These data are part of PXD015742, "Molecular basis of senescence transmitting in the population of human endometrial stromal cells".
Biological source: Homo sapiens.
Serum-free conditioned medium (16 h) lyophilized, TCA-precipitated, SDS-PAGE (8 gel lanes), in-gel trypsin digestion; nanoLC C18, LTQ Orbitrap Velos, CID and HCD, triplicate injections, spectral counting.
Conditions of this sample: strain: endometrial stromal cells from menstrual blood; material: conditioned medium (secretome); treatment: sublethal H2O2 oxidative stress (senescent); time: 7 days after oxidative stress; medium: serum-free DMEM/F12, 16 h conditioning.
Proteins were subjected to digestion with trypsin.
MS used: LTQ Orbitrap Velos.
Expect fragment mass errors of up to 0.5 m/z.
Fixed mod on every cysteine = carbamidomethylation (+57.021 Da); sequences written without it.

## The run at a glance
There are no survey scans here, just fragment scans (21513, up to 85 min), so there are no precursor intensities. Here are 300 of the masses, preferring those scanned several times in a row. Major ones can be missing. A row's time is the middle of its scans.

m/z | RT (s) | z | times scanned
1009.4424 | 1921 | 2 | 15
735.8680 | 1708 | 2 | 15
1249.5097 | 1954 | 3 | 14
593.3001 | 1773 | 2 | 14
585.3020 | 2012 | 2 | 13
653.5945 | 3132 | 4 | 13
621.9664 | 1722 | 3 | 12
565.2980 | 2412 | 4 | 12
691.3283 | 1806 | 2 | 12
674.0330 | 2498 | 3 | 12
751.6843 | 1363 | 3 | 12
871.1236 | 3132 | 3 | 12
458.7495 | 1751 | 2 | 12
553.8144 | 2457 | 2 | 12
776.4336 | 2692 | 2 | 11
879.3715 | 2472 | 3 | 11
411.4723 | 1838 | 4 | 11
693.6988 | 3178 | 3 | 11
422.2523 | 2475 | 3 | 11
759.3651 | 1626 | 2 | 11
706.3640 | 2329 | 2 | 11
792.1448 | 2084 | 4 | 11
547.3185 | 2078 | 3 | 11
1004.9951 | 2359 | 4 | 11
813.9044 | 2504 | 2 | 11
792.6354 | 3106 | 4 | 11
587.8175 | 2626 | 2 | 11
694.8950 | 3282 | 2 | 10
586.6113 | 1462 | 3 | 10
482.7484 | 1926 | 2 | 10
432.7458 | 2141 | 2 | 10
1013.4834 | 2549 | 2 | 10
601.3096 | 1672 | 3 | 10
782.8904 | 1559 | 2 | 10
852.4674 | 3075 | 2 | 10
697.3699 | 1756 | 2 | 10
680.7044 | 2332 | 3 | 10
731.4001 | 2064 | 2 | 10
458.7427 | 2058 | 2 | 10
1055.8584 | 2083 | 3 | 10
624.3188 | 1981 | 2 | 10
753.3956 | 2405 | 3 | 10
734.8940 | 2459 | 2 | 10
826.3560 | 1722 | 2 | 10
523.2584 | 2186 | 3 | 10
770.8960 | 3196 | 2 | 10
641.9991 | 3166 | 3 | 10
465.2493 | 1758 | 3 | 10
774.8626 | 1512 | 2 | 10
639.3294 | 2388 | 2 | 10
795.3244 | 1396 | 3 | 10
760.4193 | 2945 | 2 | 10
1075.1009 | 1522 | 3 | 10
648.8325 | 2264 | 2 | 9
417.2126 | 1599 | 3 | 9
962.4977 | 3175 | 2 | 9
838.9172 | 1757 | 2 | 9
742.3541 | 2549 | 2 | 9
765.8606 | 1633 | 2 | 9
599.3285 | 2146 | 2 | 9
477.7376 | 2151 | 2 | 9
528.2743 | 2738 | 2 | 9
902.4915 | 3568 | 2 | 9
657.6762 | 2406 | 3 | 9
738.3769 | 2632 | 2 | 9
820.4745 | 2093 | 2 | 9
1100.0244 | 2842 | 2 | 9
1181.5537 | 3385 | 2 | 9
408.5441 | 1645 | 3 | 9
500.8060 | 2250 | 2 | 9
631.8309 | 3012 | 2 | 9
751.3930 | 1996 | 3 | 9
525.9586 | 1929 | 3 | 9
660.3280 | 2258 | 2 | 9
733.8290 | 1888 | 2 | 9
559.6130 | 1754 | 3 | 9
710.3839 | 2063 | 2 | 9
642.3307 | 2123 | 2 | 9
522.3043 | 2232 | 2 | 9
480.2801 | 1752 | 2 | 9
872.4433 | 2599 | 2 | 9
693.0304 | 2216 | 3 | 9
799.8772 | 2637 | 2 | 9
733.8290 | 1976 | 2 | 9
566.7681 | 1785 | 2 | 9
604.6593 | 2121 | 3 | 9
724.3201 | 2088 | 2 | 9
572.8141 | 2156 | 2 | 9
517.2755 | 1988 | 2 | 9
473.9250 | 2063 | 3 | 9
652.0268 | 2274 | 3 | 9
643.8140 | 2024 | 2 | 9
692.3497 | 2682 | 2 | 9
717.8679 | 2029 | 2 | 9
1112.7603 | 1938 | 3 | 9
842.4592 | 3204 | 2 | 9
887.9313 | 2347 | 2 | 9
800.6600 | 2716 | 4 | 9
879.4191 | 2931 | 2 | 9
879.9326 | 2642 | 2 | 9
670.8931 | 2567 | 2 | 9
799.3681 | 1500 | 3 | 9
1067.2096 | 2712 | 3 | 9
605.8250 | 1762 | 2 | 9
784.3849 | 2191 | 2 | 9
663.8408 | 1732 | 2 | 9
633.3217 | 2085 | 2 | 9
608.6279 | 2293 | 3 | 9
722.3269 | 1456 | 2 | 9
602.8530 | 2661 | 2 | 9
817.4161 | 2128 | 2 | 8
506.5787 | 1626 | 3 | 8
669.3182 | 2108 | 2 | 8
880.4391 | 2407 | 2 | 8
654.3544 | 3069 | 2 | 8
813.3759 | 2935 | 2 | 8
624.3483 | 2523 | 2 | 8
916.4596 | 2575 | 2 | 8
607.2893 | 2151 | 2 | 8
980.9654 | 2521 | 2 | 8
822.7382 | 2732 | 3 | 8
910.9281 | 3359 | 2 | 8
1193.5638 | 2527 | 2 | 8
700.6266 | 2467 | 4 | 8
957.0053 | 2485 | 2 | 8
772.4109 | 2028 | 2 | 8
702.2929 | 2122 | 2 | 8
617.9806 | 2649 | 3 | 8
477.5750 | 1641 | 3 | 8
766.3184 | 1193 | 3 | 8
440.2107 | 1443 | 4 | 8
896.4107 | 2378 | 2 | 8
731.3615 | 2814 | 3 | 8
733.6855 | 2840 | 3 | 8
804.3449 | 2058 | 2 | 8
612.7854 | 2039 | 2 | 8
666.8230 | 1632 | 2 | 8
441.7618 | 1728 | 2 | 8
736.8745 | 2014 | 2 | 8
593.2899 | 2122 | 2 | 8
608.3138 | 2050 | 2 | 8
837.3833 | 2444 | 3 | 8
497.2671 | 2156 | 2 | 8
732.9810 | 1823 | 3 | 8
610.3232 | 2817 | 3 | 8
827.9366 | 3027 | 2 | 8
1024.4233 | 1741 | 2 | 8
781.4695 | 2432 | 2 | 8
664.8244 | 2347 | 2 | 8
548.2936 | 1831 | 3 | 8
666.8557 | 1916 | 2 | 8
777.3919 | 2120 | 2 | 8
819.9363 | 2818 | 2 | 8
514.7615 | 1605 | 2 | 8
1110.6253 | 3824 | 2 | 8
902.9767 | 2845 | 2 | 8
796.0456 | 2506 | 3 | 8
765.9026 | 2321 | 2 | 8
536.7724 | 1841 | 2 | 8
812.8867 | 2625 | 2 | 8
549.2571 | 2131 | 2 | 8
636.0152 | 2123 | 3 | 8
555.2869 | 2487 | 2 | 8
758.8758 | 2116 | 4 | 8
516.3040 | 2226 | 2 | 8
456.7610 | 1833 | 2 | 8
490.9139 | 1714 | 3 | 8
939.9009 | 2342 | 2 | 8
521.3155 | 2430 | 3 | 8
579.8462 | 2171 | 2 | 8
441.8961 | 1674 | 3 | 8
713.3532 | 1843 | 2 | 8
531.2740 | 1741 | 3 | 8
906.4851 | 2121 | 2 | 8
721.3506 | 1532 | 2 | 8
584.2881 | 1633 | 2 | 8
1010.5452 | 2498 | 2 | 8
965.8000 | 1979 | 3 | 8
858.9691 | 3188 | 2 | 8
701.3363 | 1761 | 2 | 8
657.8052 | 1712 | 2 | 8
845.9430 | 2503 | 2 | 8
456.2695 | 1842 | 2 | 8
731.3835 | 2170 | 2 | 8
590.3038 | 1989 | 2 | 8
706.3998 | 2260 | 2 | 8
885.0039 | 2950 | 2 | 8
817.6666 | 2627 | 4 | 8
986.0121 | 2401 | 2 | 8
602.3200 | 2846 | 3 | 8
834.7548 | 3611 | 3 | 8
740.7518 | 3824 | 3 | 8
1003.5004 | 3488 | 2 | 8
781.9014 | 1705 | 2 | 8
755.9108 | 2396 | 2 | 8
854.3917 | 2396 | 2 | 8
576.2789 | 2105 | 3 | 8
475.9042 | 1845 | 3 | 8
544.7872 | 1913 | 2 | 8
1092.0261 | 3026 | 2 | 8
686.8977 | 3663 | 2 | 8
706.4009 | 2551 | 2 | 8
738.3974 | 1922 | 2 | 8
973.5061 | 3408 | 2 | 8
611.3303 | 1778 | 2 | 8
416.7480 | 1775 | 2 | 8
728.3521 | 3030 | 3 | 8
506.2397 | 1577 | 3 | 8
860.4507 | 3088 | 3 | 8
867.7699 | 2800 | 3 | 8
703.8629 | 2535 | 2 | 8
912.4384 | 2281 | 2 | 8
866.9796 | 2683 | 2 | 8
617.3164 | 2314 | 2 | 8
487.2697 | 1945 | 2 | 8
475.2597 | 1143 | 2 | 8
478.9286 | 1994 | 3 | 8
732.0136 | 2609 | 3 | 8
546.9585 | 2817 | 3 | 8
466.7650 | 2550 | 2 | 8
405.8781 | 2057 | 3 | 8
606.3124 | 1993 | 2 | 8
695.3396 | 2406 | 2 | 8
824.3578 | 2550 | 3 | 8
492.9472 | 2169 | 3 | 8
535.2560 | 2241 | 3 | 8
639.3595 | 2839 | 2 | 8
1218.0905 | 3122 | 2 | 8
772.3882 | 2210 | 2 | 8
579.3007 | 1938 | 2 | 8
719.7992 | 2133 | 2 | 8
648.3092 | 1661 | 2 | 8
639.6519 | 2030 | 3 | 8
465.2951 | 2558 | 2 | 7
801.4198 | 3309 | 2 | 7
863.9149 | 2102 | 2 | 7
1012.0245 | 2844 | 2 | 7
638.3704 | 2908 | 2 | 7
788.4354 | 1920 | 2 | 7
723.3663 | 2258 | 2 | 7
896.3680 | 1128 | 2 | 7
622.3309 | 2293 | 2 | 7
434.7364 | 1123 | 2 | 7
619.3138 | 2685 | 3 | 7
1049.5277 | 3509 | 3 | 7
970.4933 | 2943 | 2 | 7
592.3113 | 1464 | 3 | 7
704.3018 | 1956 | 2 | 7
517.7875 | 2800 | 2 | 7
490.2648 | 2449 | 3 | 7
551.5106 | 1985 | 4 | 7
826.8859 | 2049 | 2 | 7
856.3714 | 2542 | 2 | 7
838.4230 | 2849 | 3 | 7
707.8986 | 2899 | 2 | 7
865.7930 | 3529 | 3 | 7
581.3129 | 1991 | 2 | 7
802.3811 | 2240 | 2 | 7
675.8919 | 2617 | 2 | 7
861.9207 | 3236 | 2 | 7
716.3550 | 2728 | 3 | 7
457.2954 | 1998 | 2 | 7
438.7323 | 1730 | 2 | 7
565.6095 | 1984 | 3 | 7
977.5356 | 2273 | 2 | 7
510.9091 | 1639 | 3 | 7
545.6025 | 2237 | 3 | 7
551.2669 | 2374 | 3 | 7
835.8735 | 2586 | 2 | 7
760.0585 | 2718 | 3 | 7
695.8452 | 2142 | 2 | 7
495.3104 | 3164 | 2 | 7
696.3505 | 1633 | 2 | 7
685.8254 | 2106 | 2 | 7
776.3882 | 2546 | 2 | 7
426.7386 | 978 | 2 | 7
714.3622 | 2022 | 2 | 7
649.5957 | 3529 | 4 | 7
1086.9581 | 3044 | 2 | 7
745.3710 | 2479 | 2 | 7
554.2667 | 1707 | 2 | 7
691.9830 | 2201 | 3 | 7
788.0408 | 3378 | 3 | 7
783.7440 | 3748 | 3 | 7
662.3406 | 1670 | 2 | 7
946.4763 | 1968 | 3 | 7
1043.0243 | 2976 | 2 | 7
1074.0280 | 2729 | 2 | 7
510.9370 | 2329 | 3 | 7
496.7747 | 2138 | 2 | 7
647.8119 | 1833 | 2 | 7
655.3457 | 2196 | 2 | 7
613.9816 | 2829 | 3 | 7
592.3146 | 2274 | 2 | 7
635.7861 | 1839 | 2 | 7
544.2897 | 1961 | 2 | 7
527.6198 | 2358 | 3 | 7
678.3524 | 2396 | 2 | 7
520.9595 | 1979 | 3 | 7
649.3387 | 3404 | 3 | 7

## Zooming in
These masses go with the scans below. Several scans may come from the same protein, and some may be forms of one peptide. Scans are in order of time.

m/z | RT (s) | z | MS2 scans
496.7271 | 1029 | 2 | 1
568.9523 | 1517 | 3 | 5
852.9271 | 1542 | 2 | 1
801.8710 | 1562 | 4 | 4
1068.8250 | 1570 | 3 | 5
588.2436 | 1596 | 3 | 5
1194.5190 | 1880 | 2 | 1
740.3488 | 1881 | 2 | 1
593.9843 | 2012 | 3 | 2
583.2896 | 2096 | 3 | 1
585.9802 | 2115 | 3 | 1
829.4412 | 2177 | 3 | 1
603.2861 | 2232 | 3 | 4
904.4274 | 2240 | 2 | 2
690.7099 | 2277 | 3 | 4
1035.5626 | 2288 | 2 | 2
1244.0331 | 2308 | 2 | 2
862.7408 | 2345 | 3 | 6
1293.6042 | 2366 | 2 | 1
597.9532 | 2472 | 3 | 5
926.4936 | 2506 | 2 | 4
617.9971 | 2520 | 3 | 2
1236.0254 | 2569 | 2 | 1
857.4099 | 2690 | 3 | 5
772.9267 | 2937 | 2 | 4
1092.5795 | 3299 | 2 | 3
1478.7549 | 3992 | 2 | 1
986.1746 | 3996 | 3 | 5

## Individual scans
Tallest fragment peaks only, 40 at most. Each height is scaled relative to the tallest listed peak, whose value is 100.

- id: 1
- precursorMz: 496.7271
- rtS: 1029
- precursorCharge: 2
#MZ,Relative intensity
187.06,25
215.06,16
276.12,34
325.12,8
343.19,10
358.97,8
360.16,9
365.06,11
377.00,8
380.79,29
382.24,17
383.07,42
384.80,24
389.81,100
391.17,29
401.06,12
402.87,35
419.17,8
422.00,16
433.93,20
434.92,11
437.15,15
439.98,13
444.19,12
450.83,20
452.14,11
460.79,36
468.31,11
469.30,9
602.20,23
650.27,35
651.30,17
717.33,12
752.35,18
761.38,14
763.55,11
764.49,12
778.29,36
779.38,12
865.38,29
Possible peptides: {"DVQCVDTR": 0.99}
Assignments:
389.81: y(6)²⁺
778.29: y(6)
650.27: y(5)
276.12: y(2)
391.17: y(3)
187.06: a(2)
602.20: b(5)
651.30: y(5) M+1
215.06: b(2)
779.38: y(6) M+1
717.33: b(6)
343.19: b(3)
325.12: b(3)-H2O

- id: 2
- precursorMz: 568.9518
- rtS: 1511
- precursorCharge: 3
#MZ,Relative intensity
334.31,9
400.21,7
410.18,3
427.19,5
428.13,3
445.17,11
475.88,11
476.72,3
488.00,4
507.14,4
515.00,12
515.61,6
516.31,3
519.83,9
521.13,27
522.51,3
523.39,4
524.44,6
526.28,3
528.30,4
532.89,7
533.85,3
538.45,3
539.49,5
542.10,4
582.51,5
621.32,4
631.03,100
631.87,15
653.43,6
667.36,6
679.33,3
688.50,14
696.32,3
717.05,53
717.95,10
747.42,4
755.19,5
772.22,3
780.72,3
Possible peptides: {"GSQGDPGRPGEPGLPGAR": 0.99}
Assignments:
631.03: y(13)²⁺
717.05: y(15)²⁺
521.13: y(16)³⁺
688.50: y(14)²⁺
475.88: y(10)²⁺
445.17: b(5)
519.83: b(11)²⁺
334.31: y(7)²⁺
400.21: y(4)
667.36: y(7)
653.43: b(14)²⁺

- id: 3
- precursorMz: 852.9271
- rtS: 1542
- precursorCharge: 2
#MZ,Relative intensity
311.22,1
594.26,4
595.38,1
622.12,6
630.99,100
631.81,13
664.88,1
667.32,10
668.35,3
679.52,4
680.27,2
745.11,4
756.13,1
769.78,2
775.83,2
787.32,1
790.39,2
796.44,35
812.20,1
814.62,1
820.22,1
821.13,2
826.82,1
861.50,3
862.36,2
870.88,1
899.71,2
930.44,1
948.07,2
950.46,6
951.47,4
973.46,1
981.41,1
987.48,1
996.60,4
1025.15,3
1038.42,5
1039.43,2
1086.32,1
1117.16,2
Possible peptides: {"GSQGDPGRPGEPGLPGAR": 0.60}
Assignments:
630.99: y(13)²⁺
796.44: y(8)
667.32: y(7)
950.46: y(10)
1038.42: b(11)
951.47: y(10) M+1
679.52: y(14)-H2O²⁺
668.35: y(7) M+1
1039.43: b(11) M+1

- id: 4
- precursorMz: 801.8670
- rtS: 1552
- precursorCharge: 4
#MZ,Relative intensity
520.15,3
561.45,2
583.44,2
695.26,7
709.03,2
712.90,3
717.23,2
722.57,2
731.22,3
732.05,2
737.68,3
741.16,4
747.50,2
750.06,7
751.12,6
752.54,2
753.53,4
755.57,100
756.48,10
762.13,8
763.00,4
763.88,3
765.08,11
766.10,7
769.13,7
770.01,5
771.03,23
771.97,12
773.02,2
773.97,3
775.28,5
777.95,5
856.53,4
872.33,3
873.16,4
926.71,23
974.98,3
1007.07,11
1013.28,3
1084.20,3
Possible peptides: {"GPAGPPGGPGDKGDPGEDGQPGPDGPPGPAGTTGQR": 0.60}
Assignments:
755.57: b(26)³⁺
771.03: b(18)-H2O²⁺
1084.20: b(25)²⁺

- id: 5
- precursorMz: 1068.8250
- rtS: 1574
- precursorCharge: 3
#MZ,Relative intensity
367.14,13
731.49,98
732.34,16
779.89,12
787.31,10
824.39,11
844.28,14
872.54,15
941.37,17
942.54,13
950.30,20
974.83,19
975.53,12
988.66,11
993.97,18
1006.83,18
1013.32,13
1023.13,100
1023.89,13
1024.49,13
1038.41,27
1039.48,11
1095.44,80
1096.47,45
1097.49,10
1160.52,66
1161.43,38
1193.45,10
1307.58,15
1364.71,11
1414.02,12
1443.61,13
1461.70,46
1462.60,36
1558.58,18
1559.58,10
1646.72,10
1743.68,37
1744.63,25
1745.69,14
Possible peptides: {"GPAGPPGGPGDKGDPGEDGQPGPDGPPGPAGTTGQR": 0.90}
Assignments:
1023.13: y(22)²⁺
731.49: y(16)²⁺
1095.44: y(12)
1160.52: b(14)
1461.70: y(16) or y(32)²⁺
1096.47: y(12) M+1
1161.43: b(14) M+1
1743.68: b(20)
1038.41: y(11)
1744.63: b(20) M+1
974.83: y(21)²⁺ or y(32)³⁺
993.97: y(33)³⁺
1558.58: b(18)
941.37: y(10)
1307.58: y(14)
872.54: b(20)²⁺ or y(19)-H2O²⁺
844.28: y(9)
1443.61: b(17)
942.54: y(10) M+1
779.89: b(18)²⁺
1414.02: b(33)-H2O²⁺
1039.48: y(11) M+1
824.39: y(18)²⁺
1364.71: y(30)²⁺ or y(15)
1193.45: y(13)-NH3
1559.58: b(18) M+1
787.31: y(8)
1646.72: y(18)

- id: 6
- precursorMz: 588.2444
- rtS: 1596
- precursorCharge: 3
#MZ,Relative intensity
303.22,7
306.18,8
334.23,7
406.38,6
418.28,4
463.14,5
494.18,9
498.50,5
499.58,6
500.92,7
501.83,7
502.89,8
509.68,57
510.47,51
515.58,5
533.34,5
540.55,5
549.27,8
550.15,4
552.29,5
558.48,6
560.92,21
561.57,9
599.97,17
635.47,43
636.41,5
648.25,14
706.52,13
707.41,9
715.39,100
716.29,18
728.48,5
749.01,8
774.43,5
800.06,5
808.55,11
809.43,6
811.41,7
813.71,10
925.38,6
Possible peptides: {"M(+15.99)WCATTANYDDDRK": 0.99}
Assignments:
715.39: y(12)²⁺
635.47: y(11)²⁺
599.97: y(10)²⁺
648.25: y(5) or b(5)-H2O
706.52: y(12)-H2O²⁺
808.55: y(13)²⁺
494.18: b(3)
549.27: y(9)²⁺ or b(9)-H2O²⁺
306.18: a(2)
303.22: y(2)
334.23: b(2)
811.41: y(6)
406.38: y(6)²⁺
925.38: y(7)
463.14: y(7)²⁺
533.34: y(4)
418.28: y(3)

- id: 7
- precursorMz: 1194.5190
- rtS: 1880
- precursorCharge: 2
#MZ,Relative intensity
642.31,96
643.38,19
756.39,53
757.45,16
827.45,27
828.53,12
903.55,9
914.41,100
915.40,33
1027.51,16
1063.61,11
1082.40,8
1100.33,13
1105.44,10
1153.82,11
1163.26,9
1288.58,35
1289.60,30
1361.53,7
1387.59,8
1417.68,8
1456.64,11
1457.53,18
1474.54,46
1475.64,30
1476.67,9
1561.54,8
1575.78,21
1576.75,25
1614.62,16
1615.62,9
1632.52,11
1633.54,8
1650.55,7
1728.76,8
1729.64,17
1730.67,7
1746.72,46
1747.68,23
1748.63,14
Possible peptides: {"VYCNM(+15.99)ETGETCISANPSSVPR": 0.99}
Assignments:
914.41: y(9)
642.31: y(6)
756.39: y(7)
1474.54: b(12) or y(14)
1746.72: b(15)
1288.58: y(12)
915.40: y(9) M+1
1289.60: y(12) M+1
827.45: y(8)
1576.75: y(15) M+1
1747.68: b(15) M+1
1575.78: y(15)
643.38: y(6) M+1
1457.53: b(12)-NH3
1729.64: b(15)-NH3
757.45: y(7) M+1
1027.51: y(10)
1614.62: b(14)-H2O
1100.33: b(9)
828.53: y(8) M+1
1632.52: b(14)
1456.64: y(14)-H2O
1063.61: y(19)²⁺
1615.62: b(14)-H2O M+1
1728.76: b(15)-H2O
1082.40: b(9)-H2O
1561.54: b(13)
1417.68: y(13)
1633.54: b(14) M+1
1730.67: b(15)-NH3 M+1
1361.53: b(11)

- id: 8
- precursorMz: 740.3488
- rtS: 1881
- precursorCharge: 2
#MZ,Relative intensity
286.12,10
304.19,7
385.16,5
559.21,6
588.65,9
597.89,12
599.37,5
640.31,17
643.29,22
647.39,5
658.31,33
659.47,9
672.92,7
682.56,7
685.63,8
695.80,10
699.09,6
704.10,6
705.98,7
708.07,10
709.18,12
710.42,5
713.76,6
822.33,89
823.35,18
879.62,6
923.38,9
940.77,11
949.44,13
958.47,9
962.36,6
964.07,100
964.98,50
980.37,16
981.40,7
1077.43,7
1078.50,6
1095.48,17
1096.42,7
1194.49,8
Possible peptides: {"DAVVDGTPCYQVR": 0.99}
Assignments:
822.33: y(6)
658.31: b(7)
823.35: y(6) M+1
640.31: b(7)-H2O
1095.48: y(9)
980.37: y(8)
597.89: y(10)²⁺
286.12: b(3)
923.38: y(7)
659.47: b(7) M+1
1194.49: y(10)
1077.43: y(9)-H2O
1096.42: y(9) M+1
981.40: y(8) M+1
962.36: y(8)-H2O
647.39: y(11)²⁺

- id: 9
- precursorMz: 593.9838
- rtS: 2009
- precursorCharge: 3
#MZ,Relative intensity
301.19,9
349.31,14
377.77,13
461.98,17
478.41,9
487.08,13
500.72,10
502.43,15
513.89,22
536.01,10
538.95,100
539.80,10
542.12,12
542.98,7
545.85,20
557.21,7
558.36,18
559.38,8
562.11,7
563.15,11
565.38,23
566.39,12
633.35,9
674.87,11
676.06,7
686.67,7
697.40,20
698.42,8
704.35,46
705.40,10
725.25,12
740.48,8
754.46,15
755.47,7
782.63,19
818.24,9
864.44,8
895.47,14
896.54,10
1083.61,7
Possible peptides: {"VGPPGPAGAPGPAGPLGEPGK": 0.90}
Assignments:
538.95: y(12)²⁺
704.35: b(9)
565.38: y(13)-H2O²⁺
513.89: b(13)²⁺
697.40: y(7)
558.36: b(7)-H2O
461.98: y(10)²⁺
754.46: y(8)
349.31: y(7)²⁺
377.77: y(8)²⁺
705.40: b(9) M+1
301.19: y(3)
478.41: b(12)²⁺
633.35: b(8)
559.38: b(7)-H2O M+1
740.48: b(18)²⁺
698.42: y(7) M+1
755.47: y(8) M+1
686.67: y(16)²⁺
1083.61: b(14)

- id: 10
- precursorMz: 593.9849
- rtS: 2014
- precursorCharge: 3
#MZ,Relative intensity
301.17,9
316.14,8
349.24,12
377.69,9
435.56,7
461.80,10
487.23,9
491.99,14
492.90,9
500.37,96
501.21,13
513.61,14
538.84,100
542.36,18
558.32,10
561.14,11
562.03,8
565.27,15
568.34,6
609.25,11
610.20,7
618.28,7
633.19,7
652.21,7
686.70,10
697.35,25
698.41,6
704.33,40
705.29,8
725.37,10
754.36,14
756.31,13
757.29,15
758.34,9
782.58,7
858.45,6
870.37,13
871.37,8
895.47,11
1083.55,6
The same precursor as scan 9 and at about the same time. Shared peaks include scan 9's y(3), y(7), y(7)²⁺, y(8), y(8)²⁺, y(10)²⁺, y(12)²⁺ and y(16)²⁺.
Possible peptides: {"VGPPGPAGAPGPAGPLGEPGK": 0.90}
Assignments:
538.84: y(12)²⁺
704.33: b(9)
697.35: y(7)
542.36: b(14)²⁺
565.27: y(13)-H2O²⁺
754.36: y(8)
513.61: b(13)²⁺
349.24: y(7)²⁺
461.80: y(10)²⁺
558.32: b(7)-H2O
686.70: y(16)²⁺
301.17: y(3)
377.69: y(8)²⁺
487.23: y(5)
705.29: b(9) M+1
633.19: b(8)
698.41: y(7) M+1
858.45: b(11)
1083.55: b(14)

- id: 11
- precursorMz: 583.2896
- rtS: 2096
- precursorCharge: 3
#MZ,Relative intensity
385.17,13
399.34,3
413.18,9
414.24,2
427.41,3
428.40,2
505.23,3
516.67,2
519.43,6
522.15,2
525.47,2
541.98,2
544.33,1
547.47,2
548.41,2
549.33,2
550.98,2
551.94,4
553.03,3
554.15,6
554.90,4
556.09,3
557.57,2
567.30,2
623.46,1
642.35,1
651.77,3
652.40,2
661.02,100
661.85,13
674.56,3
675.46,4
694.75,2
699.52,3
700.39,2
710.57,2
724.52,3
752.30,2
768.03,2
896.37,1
Possible peptides: {"DGEVGPSGPVGPPGLAGER": 0.90}
Assignments:
554.15: y(12)²⁺
674.56: y(15)²⁺
427.41: y(9)²⁺

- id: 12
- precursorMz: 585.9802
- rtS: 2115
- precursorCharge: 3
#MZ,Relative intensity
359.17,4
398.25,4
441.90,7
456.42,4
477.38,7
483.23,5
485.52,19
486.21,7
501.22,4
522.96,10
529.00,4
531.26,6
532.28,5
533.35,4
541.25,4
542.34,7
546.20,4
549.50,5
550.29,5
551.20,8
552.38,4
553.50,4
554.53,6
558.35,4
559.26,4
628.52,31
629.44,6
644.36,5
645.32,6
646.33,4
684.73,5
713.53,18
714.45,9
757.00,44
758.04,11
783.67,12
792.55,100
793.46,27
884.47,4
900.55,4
Possible peptides: {"EEQLQRQAEERALR": 0.90}
Assignments:
628.52: b(5) or y(10)²⁺
644.36: y(5)

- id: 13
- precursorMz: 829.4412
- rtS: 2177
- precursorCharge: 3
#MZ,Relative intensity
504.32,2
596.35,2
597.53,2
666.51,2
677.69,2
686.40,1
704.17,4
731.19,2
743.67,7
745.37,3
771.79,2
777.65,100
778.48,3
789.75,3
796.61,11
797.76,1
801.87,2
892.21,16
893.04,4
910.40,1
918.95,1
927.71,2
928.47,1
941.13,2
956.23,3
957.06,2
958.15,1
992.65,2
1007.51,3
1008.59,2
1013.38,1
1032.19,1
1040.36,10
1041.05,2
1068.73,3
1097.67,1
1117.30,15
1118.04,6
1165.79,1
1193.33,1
Compared with scan 10, this peptide measures about 706.37 Da heavier. Recurring here: scan 10's b(9). Moved by the same mass, divided by the ion's charge: that scan's y(3) to 1007.51 (y(10) here), y(12)²⁺ to 892.21 (y(19)²⁺ here), y(16)²⁺ to 1040.36 (y(23)²⁺ here).
Possible peptides: {"VGPPGPAGAPGPAGPLGEPGKEGPPGLR": 0.90}
Assignments:
777.65: y(26)³⁺
892.21: y(19)²⁺
1117.30: y(25)²⁺
796.61: y(27)³⁺
1040.36: y(23)²⁺
704.17: b(9)
1068.73: y(24)²⁺
956.23: y(21)²⁺
745.37: y(25)³⁺
1007.51: y(10)
504.32: y(10)²⁺
1008.59: y(10) M+1

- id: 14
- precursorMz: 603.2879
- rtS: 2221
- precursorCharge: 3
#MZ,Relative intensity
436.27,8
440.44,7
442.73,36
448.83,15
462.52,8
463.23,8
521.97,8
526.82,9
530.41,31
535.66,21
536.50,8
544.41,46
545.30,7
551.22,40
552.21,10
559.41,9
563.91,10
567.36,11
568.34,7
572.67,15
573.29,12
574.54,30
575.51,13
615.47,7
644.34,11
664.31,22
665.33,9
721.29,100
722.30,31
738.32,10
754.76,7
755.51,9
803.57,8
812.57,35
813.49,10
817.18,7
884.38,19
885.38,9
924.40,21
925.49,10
Possible peptides: {"SPDNKPVWYGLDM(+15.99)NR": 0.99}
Assignments:
721.29: y(6)
544.41: b(9)²⁺
551.22: y(4)
442.73: y(7)²⁺
812.57: y(13)²⁺
722.30: y(6) M+1
574.54: y(14)³⁺
664.31: y(5)
924.40: b(8)
884.38: y(7)
572.67: b(10)²⁺
738.32: b(7)
925.49: b(8) M+1
563.91: b(10)-H2O²⁺
552.21: y(4) M+1
885.38: y(7) M+1
665.33: y(5) M+1
526.82: y(8)-H2O²⁺
463.23: b(8)²⁺
436.27: y(3)
754.76: y(12)²⁺

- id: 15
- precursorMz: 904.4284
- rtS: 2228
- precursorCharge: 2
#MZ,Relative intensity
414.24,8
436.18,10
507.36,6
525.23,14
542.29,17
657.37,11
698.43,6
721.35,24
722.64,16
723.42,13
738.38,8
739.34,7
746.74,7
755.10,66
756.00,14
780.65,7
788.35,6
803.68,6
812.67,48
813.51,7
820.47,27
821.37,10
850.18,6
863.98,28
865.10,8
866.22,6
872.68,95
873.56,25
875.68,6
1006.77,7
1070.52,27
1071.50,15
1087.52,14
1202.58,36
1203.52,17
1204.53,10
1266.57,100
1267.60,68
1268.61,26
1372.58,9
The same neutral mass as scan 14, at another charge and at about the same time. The peaks in common include scan 14's b(7), y(3), y(6), y(12)²⁺ and y(13)²⁺.
Possible peptides: {"SPDNKPVWYGLDM(+15.99)NR": 0.99}
Assignments:
1266.57: y(10)
1267.60: y(10) M+1
755.10: y(12)²⁺
812.67: y(13)²⁺
1070.52: y(8)
721.35: y(6)
542.29: b(5)
1071.50: y(8) M+1
1087.52: b(9)
525.23: b(5)-NH3
436.18: y(3)
1372.58: b(12)
738.38: b(7)
414.24: b(4)

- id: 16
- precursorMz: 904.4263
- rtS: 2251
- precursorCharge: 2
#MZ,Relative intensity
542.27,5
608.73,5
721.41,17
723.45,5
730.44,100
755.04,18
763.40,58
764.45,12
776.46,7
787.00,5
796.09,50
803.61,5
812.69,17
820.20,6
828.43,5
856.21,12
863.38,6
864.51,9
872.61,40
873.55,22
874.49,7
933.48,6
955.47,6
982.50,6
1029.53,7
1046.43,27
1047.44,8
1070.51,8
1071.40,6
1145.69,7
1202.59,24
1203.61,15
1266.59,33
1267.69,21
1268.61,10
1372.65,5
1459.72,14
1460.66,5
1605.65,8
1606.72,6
Same neutral mass as scan 14, in a different charge state. The peaks in common include that scan's y(6), y(12)²⁺ and y(13)²⁺.
Possible peptides: {"SPDNKPVWYGLDM(+15.99)NR": 0.90}
Assignments:
1266.59: y(10)
1267.69: y(10) M+1
755.04: y(12)²⁺
721.41: y(6)
812.69: y(13)²⁺
1372.65: b(12)
542.27: b(5)
803.61: y(13)-H2O²⁺

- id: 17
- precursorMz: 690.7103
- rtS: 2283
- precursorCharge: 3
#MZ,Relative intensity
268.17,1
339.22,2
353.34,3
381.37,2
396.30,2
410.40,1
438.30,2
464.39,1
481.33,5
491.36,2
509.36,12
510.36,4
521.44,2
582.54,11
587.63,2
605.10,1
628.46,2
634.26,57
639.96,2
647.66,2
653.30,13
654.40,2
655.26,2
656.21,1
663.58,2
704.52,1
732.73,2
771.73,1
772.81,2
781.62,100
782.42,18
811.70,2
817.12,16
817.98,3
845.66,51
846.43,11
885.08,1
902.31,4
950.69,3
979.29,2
Possible peptides: {"LGPLGAPGEDGRPGPPGSIGIR": 0.90}
Assignments:
781.62: y(16)²⁺
634.26: y(20)³⁺
845.66: y(18)²⁺
817.12: y(17)²⁺
653.30: y(21)³⁺
509.36: b(6)
582.54: y(12)²⁺
481.33: a(6)
902.31: y(19)²⁺
510.36: b(6) M+1
353.34: a(4)
639.96: y(13)²⁺
979.29: y(21)²⁺

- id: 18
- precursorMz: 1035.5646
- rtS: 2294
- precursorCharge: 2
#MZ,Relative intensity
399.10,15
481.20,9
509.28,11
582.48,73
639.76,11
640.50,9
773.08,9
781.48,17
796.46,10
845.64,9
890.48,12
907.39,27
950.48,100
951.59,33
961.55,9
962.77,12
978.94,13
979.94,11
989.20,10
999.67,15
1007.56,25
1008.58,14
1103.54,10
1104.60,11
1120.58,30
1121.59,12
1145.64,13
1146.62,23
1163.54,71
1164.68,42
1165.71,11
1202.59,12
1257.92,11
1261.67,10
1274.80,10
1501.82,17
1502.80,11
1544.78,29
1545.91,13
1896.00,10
The same neutral mass as scan 17, in a different charge state and at about the same time. The peaks in common include that scan's b(6), y(12)²⁺, y(13)²⁺, y(16)²⁺, y(18)²⁺ and y(21)²⁺.
Possible peptides: {"LGPLGAPGEDGRPGPPGSIGIR": 0.90}
Assignments:
950.48: y(10)
582.48: y(12)²⁺
1163.54: y(12)
1164.68: y(12) M+1
951.59: y(10) M+1
1120.58: b(12)
1544.78: y(16)-NH3
907.39: b(10)
1146.62: y(12)-NH3
781.48: y(16)²⁺
1545.91: y(16)-NH3 M+1
1145.64: y(12)-H2O
978.94: y(21)²⁺
1121.59: b(12) M+1
509.28: b(6)
639.76: y(13)²⁺
1261.67: y(13)-NH3
796.46: y(8)
1103.54: b(12)-NH3
1896.00: b(21)
481.20: a(6)
845.64: y(18)²⁺

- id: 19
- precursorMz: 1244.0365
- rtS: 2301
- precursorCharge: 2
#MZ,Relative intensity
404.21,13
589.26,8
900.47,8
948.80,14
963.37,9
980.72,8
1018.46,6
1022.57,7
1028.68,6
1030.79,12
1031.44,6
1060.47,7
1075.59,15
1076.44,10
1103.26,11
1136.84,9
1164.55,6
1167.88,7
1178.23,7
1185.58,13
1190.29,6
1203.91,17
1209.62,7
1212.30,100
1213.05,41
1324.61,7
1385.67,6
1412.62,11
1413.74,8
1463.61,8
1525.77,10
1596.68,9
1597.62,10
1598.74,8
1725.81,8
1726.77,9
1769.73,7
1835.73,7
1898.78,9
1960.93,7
Possible peptides: {"YGFCPHEALFTM(+15.99)GGNAEGQPCK": 0.90}
Assignments:
1075.59: b(9)
404.21: y(3)
1412.62: y(13)
1076.44: b(9) M+1
1525.77: y(14)
1597.62: y(15) M+1
1726.77: y(16) M+1
1898.78: b(17)
1596.68: y(15)
1413.74: y(13) M+1
980.72: y(18)²⁺
589.26: y(5)
1725.81: y(16)
1060.47: y(19)²⁺
1769.73: b(16)
1164.55: y(11)

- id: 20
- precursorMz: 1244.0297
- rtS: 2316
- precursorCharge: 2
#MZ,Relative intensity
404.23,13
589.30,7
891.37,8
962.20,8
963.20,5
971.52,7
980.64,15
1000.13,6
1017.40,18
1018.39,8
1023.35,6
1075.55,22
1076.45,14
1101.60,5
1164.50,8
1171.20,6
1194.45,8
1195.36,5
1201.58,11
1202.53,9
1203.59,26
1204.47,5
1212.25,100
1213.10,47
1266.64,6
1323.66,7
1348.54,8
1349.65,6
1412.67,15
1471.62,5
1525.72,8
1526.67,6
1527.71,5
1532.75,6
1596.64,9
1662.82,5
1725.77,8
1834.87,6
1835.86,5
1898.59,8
The same precursor as scan 19 and at about the same time. Recurring here: scan 19's y(3), y(5), y(11), y(13), y(14), y(15), y(16) and y(18)²⁺.
Possible peptides: {"YGFCPHEALFTM(+15.99)GGNAEGQPCK": 0.99}
Assignments:
1075.55: b(9)
1017.40: y(10)
980.64: y(18)²⁺
1412.67: y(13)
1076.45: b(9) M+1
404.23: y(3)
1596.64: y(15)
962.20: b(8)
1525.72: y(14)
1164.50: y(11)
1898.59: b(17)
891.37: b(7)
1018.39: y(10) M+1
1725.77: y(16)
1194.45: a(10)
589.30: y(5)
1323.66: b(11)
971.52: y(18)-H2O²⁺
1171.20: b(21)²⁺
1526.67: y(14) M+1
963.20: b(8) M+1

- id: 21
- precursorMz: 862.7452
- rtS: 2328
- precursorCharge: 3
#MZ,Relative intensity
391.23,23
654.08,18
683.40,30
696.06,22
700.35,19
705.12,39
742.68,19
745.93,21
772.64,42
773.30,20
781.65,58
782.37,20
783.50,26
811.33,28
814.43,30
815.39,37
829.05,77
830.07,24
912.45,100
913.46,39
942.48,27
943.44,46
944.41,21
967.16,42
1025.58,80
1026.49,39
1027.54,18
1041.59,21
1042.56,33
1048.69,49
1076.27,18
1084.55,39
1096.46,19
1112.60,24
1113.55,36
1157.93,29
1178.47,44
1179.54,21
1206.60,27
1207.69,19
Possible peptides: {"GSQFAYGDHQSPNTAITQM(+15.99)TFLR": 0.99}
Assignments:
912.45: y(7)
1025.58: y(8)
829.05: b(16)-H2O²⁺
781.65: b(15)²⁺
1048.69: y(18)²⁺
943.44: b(18)-H2O²⁺
1178.47: b(11)
967.16: y(17)²⁺
1026.49: y(8) M+1
913.46: y(7) M+1
705.12: y(12)²⁺
683.40: y(5)
1157.93: y(20)²⁺
811.33: y(6)
1206.60: b(22)²⁺
1179.54: b(11) M+1
745.93: b(14)²⁺
1096.46: y(9)
1076.27: b(20)²⁺

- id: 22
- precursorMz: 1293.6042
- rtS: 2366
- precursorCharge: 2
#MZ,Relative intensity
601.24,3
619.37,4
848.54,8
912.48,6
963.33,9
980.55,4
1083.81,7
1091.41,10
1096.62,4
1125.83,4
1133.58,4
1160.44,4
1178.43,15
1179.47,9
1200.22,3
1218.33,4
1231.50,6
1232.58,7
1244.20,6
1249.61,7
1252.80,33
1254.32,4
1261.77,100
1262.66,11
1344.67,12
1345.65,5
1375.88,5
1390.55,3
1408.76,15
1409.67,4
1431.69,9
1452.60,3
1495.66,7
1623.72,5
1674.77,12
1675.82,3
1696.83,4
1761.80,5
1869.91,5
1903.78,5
Same neutral mass as scan 21, at another charge. The peaks in common include that scan's b(11), y(7) and y(9).
Possible peptides: {"GSQFAYGDHQSPNTAITQM(+15.99)TFLR": 0.90}
Assignments:
1178.43: b(11)
1408.76: y(12)
1674.77: b(16)
1091.41: b(10)
1179.47: b(11) M+1
963.33: b(9)
1495.66: y(13)
912.48: y(7)
1623.72: y(14)
1903.78: b(18)
1096.62: y(9)
1160.44: b(11)-H2O
1409.67: y(12) M+1
1675.82: b(16) M+1
1390.55: y(12)-H2O

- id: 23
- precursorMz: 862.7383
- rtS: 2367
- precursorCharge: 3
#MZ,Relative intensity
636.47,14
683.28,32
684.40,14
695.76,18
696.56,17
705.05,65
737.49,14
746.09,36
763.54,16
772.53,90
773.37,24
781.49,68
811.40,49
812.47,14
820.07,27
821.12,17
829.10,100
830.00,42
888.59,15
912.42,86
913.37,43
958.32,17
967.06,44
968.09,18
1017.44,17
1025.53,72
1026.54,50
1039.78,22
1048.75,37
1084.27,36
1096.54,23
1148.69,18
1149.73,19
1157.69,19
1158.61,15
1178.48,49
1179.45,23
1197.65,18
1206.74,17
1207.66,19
Same neutral mass as scan 22, in a different charge state and at about the same time. Recurring here: scan 22's b(11), y(7) and y(9).
Possible peptides: {"GSQFAYGDHQSPNTAITQM(+15.99)TFLR": 0.99}
Assignments:
912.42: y(7)
1025.53: y(8)
781.49: b(15)²⁺
705.05: y(12)²⁺
1026.54: y(8) M+1
811.40: y(6)
1178.48: b(11)
967.06: y(17)²⁺
913.37: y(7) M+1
1048.75: y(18)²⁺
746.09: b(14)²⁺
1084.27: y(19)²⁺
683.28: y(5)
1096.54: y(9)
1179.45: b(11) M+1
1157.69: y(20)²⁺
695.76: b(13)²⁺ or y(12)-H2O²⁺
1148.69: y(20)-H2O²⁺
1197.65: y(10)
1206.74: b(22)²⁺
1017.44: b(19)-NH3²⁺ or b(19)-H2O²⁺
888.59: b(17)²⁺
684.40: y(5) M+1

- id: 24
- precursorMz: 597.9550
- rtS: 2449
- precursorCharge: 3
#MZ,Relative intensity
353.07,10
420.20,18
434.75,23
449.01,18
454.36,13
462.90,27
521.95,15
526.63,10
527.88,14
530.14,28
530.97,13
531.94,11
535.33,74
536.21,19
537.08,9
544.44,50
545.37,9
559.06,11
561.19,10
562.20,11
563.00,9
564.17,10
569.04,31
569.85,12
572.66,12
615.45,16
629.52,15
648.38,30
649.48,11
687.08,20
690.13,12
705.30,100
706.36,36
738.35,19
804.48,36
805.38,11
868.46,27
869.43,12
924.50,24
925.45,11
Compared with scan 14, this peptide measures about 16.00 Da lighter. Shared peaks include that scan's b(8), b(8)²⁺ and b(9)²⁺. Moved by the same mass: scan 14's y(3) to 420.20, y(4) to 535.33, y(5) to 648.38, y(6) to 705.30, y(7) to 868.46.
Possible peptides: {"SPDNKPVWYGLDMNR": 0.99}
Assignments:
705.30: y(6)
535.33: y(4)
544.44: b(9)²⁺
804.48: y(13)²⁺
706.36: y(6) M+1
569.04: y(14)³⁺
648.38: y(5)
868.46: y(7)
462.90: b(8)²⁺
924.50: b(8)
434.75: y(7)²⁺
687.08: b(12)²⁺
536.21: y(4) M+1
420.20: y(3)
629.52: b(11)²⁺
527.88: y(8)²⁺
869.43: y(7) M+1
690.13: y(11)²⁺
925.45: b(8) M+1
649.48: y(5) M+1

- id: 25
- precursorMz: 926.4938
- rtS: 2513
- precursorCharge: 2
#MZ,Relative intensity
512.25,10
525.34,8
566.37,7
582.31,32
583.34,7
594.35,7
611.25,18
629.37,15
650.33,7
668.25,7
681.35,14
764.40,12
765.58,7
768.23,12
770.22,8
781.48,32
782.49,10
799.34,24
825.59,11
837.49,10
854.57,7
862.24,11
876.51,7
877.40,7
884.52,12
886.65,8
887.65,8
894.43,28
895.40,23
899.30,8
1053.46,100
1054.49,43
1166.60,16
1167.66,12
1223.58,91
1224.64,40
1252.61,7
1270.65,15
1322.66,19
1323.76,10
Possible peptides: {"SGLGSQVGLMPGSVGPVGPR": 0.95}
Assignments:
1053.46: y(11)
1223.58: y(13)
1054.49: y(11) M+1
1224.64: y(13) M+1
781.48: b(9)-H2O
582.31: y(6)
799.34: b(9)
1322.66: y(14)
611.25: b(7)-H2O
1166.60: y(12)
1270.65: b(14)
629.37: b(7)
681.35: y(7)
1167.66: y(12) M+1
825.59: y(9)
512.25: b(6)-H2O
782.49: b(9)-H2O M+1
1323.76: y(14) M+1
525.34: y(5)
854.57: y(18)²⁺
583.34: y(6) M+1
668.25: b(8)-H2O
1252.61: b(14)-H2O

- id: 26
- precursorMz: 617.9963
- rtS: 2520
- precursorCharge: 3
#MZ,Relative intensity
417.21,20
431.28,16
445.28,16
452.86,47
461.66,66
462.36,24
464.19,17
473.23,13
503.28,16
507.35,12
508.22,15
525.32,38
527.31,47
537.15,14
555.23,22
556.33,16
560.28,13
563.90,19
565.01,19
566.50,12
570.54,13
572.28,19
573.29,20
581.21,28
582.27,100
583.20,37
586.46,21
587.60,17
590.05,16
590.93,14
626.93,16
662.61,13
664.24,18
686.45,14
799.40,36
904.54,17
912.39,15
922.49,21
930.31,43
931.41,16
The same neutral mass as scan 25, in a different charge state and at about the same time. Recurring here: scan 25's b(9), y(5) and y(6).
Possible peptides: {"SGLGSQVGLMPGSVGPVGPR": 0.90}
Assignments:
582.27: y(6)
461.66: y(10)²⁺
527.31: y(11)²⁺
930.31: b(10)
525.32: y(5)
583.20: y(6) M+1
799.40: b(9)
586.46: b(13)²⁺
922.49: y(10)
931.41: b(10) M+1
626.93: b(14)-H2O²⁺
508.22: y(5)-NH3
686.45: b(8)

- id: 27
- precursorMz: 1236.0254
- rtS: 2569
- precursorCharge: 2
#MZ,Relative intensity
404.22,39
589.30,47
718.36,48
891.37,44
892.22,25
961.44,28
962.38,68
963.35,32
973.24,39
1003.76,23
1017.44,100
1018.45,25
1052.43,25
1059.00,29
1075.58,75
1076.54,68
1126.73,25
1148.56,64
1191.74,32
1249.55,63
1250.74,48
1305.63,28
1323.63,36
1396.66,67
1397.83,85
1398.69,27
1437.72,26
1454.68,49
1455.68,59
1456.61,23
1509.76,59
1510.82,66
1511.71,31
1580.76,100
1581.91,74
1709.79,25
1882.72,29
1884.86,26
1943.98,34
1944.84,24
Against scan 20, this peptide measures about 16.01 Da lighter. Shared peaks include that scan's b(7), b(8), b(9), b(11), y(3), y(5) and y(10). Moved by the same mass: scan 20's b(17) to 1882.72, y(11) to 1148.56, y(13) to 1396.66, y(14) to 1509.76, y(15) to 1580.76.
Possible peptides: {"YGFCPHEALFTMGGNAEGQPCK": 0.90}
Assignments:
1580.76: y(15)
1017.44: y(10)
1075.58: b(9)
1581.91: y(15) M+1
962.38: b(8)
1396.66: y(13)
1510.82: y(14) M+1
1148.56: y(11)
1249.55: y(12)
1509.76: y(14)
1454.68: b(12)
718.36: y(6)
1250.74: y(12) M+1
589.30: y(5)
891.37: b(7)
404.22: y(3)
1323.63: b(11)
1943.98: y(18)
963.35: b(8) M+1
1882.72: b(17)
961.44: b(18)-H2O²⁺
1305.63: b(11)-H2O
1709.79: y(16)
892.22: b(7) M+1
1018.45: y(10) M+1
1052.43: y(19)²⁺
1944.84: y(18) M+1

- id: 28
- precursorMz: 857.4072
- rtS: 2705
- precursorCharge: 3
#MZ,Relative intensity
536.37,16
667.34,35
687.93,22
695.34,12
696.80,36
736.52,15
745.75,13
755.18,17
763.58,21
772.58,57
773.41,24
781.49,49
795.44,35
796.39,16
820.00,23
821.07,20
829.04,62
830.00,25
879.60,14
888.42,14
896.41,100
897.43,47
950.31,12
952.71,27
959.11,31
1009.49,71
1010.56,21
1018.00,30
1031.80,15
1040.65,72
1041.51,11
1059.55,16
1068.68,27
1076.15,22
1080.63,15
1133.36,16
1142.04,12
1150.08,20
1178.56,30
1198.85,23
Relative to scan 23, the neutral mass is about 15.99 Da lighter. Recurring here: scan 23's b(11), b(14)²⁺, b(15)²⁺ and b(17)²⁺. Shifted by that mass, divided by the ion's charge: scan 23's b(22)²⁺ to 1198.85, y(5) to 667.34, y(6) to 795.44, y(7) to 896.41, y(8) to 1009.49.
Possible peptides: {"GSQFAYGDHQSPNTAITQMTFLR": 0.99}
Assignments:
896.41: y(7)
1040.65: y(18)²⁺
1009.49: y(8)
829.04: b(16)-H2O²⁺
781.49: b(15)²⁺
897.43: y(7) M+1
696.80: y(12)²⁺
795.44: y(6)
667.34: y(5)
959.11: y(17)²⁺
1018.00: b(19)²⁺
1178.56: b(11)
952.71: b(18)²⁺
1068.68: b(20)²⁺
1198.85: b(22)²⁺
1076.15: y(19)²⁺
1010.56: y(8) M+1
536.37: y(4)
1059.55: b(20)-H2O²⁺
796.39: y(6) M+1
1080.63: y(9)
888.42: b(17)²⁺
745.75: b(14)²⁺
1142.04: b(21)²⁺
695.34: b(13)²⁺

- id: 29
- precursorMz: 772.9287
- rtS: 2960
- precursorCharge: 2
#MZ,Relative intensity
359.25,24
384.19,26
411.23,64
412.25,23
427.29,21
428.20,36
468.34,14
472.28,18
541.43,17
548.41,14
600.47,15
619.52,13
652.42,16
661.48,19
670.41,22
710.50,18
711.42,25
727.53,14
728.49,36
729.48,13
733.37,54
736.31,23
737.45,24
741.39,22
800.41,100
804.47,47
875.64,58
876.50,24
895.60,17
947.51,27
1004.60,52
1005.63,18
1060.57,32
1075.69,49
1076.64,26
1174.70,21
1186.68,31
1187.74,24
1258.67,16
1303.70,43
Possible peptides: {"IQEVAEAANFLALR": 0.99}
Assignments:
875.64: y(8)
733.37: y(6)
1004.60: y(9)
1075.69: y(10)
804.47: y(7)
1303.70: y(12)
1186.68: b(11)
1076.64: y(10) M+1
359.25: y(3)
876.50: y(8) M+1
1187.74: b(11) M+1
741.39: b(7)
670.41: b(6)
1174.70: y(11)
1005.63: y(9) M+1
472.28: y(4)
541.43: b(5)
652.42: b(6)-H2O or y(12)²⁺
619.52: y(5)

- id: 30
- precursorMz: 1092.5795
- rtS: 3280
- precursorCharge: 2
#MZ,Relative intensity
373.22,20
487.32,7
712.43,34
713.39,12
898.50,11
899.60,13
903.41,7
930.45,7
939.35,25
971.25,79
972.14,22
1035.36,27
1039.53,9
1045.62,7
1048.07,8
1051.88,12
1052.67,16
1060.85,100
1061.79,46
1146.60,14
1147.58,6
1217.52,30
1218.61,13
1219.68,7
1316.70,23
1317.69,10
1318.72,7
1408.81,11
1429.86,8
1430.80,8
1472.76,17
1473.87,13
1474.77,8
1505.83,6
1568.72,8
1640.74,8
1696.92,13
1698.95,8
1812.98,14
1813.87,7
Possible peptides: {"DKPM(+15.99)GPLLVATFWPELPEK": 0.99}
Assignments:
971.25: y(17)²⁺
712.43: y(6)
1217.52: y(10)
1035.36: y(18)²⁺
1316.70: y(11)
373.22: y(3)
1472.76: b(13)
1146.60: y(9)
1473.87: b(13) M+1
1696.92: y(15)
1218.61: y(10) M+1
713.39: y(6) M+1
898.50: y(7)
1317.69: y(11) M+1
1429.86: y(12)
1698.95: b(15)
1430.80: y(12) M+1
1045.62: y(8)
1147.58: y(9) M+1

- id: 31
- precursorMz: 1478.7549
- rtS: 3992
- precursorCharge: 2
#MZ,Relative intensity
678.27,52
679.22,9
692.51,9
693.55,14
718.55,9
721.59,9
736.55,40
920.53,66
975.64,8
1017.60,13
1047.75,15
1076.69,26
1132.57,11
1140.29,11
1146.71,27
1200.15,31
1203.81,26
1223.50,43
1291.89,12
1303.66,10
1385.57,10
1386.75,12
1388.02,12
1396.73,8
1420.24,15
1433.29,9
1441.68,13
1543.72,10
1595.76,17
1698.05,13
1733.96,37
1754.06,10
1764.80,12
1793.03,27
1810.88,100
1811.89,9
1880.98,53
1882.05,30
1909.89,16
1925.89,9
Possible peptides: {"LPIIDLAPVDVGGTDQEFGVEIGPVCFV": 0.90}
Assignments:
1810.88: y(17)
920.53: y(8)
1880.98: b(18)
678.27: y(6)
1223.50: y(11)
736.55: b(7)
1733.96: b(17)
1882.05: b(18) M+1
1146.71: b(11)
1076.69: y(10)
1203.81: b(12)
1595.76: y(14)
1909.89: y(18)
1047.75: b(10)
1754.06: y(16)
1811.89: y(17) M+1
718.55: b(7)-H2O
679.22: y(6) M+1

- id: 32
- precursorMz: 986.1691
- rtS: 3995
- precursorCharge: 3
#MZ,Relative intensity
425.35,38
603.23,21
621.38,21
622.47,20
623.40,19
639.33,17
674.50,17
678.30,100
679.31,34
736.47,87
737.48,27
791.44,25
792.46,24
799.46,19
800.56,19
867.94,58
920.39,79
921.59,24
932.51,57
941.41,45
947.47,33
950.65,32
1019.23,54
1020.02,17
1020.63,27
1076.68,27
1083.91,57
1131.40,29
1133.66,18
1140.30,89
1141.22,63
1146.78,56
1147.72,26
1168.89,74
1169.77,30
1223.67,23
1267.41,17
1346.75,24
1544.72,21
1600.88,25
The same neutral mass as scan 31, in a different charge state and at about the same time. Shared peaks include that scan's b(7), b(11), y(6), y(8), y(10) and y(11).
Possible peptides: {"LPIIDLAPVDVGGTDQEFGVEIGPVCFV": 0.90}
Assignments:
678.30: y(6)
1140.30: b(22)²⁺
736.47: b(7)
920.39: y(8)
1168.89: b(23)²⁺
867.94: b(17)²⁺
1083.91: b(21)²⁺
932.51: b(9)
1146.78: b(11)
1019.23: b(20)²⁺
941.41: b(18)²⁺
425.35: y(3)
679.31: y(6) M+1
1131.40: b(22)-H2O²⁺
1076.68: y(10)
737.48: b(7) M+1
1147.72: b(11) M+1
791.44: y(7)
1346.75: b(26)²⁺
1223.67: y(11)
621.38: y(5)
603.23: y(5)-H2O

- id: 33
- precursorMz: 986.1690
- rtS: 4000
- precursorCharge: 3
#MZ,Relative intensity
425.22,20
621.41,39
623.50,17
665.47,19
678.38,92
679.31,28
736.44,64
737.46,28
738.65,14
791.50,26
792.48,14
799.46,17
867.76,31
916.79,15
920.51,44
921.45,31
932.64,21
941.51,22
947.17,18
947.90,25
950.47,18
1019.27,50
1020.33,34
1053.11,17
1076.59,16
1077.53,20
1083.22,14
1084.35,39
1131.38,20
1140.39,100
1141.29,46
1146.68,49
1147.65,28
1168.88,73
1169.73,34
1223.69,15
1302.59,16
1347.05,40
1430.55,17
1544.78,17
Same precursor as scan 32 and at about the same time. Shared peaks include that scan's b(26)²⁺, y(3), y(5), y(6), y(7), y(8), y(10) and y(11).
Possible peptides: {"LPIIDLAPVDVGGTDQEFGVEIGPVCFV": 0.90}
Assignments:
1140.39: b(22)²⁺
678.38: y(6)
1168.88: b(23)²⁺
736.44: b(7)
1019.27: b(20)²⁺
1146.68: b(11)
920.51: y(8)
1347.05: b(26)²⁺
621.41: y(5)
867.76: b(17)²⁺
921.45: y(8) M+1
737.46: b(7) M+1
679.31: y(6) M+1
1147.65: b(11) M+1
791.50: y(7)
932.64: b(9)
1131.38: b(22)-H2O²⁺
425.22: y(3)
665.47: b(6)
1076.59: y(10)
1223.69: y(11)
792.48: y(7) M+1

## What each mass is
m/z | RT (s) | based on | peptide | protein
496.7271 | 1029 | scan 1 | DVQCVDTR | ADAMTS7
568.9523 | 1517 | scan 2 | GSQGDPGRPGEPGLPGAR | COL5A2
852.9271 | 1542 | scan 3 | GSQGDPGRPGEPGLPGAR (uncertain) | COL5A2, if the peptide is right
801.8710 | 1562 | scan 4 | GPAGPPGGPGDKGDPGEDGQPGPDGPPGPAGTTGQR (uncertain) | COL5A2, if the peptide is right
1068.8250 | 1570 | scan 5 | GPAGPPGGPGDKGDPGEDGQPGPDGPPGPAGTTGQR | COL5A2
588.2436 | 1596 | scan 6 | M(+15.99)WCATTANYDDDRK | MMP2
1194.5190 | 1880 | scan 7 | VYCNM(+15.99)ETGETCISANPSSVPR | COL5A2
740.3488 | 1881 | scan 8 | DAVVDGTPCYQVR | ADAMTS7
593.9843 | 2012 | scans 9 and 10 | VGPPGPAGAPGPAGPLGEPGK | COL5A2
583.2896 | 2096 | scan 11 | DGEVGPSGPVGPPGLAGER | COL5A2
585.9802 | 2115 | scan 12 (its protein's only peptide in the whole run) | EEQLQRQAEERALR | MAP7 (rests on one peptide)
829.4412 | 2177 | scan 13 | VGPPGPAGAPGPAGPLGEPGKEGPPGLR | COL5A2
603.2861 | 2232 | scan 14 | SPDNKPVWYGLDM(+15.99)NR | COL5A2
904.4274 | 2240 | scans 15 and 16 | SPDNKPVWYGLDM(+15.99)NR | COL5A2
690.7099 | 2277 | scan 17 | LGPLGAPGEDGRPGPPGSIGIR | COL5A2
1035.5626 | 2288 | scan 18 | LGPLGAPGEDGRPGPPGSIGIR | COL5A2
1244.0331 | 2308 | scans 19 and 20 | YGFCPHEALFTM(+15.99)GGNAEGQPCK | MMP2
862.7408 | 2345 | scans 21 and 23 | GSQFAYGDHQSPNTAITQM(+15.99)TFLR | COL5A2
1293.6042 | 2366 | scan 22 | GSQFAYGDHQSPNTAITQM(+15.99)TFLR | COL5A2
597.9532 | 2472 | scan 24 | SPDNKPVWYGLDMNR | COL5A2
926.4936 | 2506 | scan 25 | SGLGSQVGLMPGSVGPVGPR | COL5A2
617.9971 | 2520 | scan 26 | SGLGSQVGLMPGSVGPVGPR | COL5A2
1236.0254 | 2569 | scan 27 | YGFCPHEALFTMGGNAEGQPCK | MMP2
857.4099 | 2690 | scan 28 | GSQFAYGDHQSPNTAITQMTFLR | COL5A2
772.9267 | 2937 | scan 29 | IQEVAEAANFLALR | ADAMTS7
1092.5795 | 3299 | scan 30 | DKPM(+15.99)GPLLVATFWPELPEK | MMP2
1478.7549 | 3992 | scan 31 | LPIIDLAPVDVGGTDQEFGVEIGPVCFV | COL5A2
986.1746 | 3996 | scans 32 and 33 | LPIIDLAPVDVGGTDQEFGVEIGPVCFV | COL5A2

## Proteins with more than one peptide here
- Scans 1, 8 and 29: 3 peptides of A disintegrin and metalloproteinase with thrombospondin motifs 7 (ADAMTS7, Q9UKP4). These scans cover residues 646-658, 727-740 and 1486-1493 of its 1686 residues.
- Scans 2, 5, 7, 9, 10, 11, 13, 14, 15, 16, 17, 18, 21, 22, 23, 24, 25, 26, 28, 31, 32 and 33: 11 peptides of Collagen alpha-2(V) chain (COL5A2, P05997). These scans cover residues 202-221, 555-572, 587-608, 647-665, 917-944, 957-992, 1326-1346, 1354-1391 and 1472-1499 of its 1499 residues. Scans 3 and 4 may belong here too.
- Scans 6, 19, 20, 27 and 30: 3 peptides of 72 kDa type IV collagenase (MMP2, P08253). These scans cover residues 271-292, 373-386 and 501-519 of its 660 residues.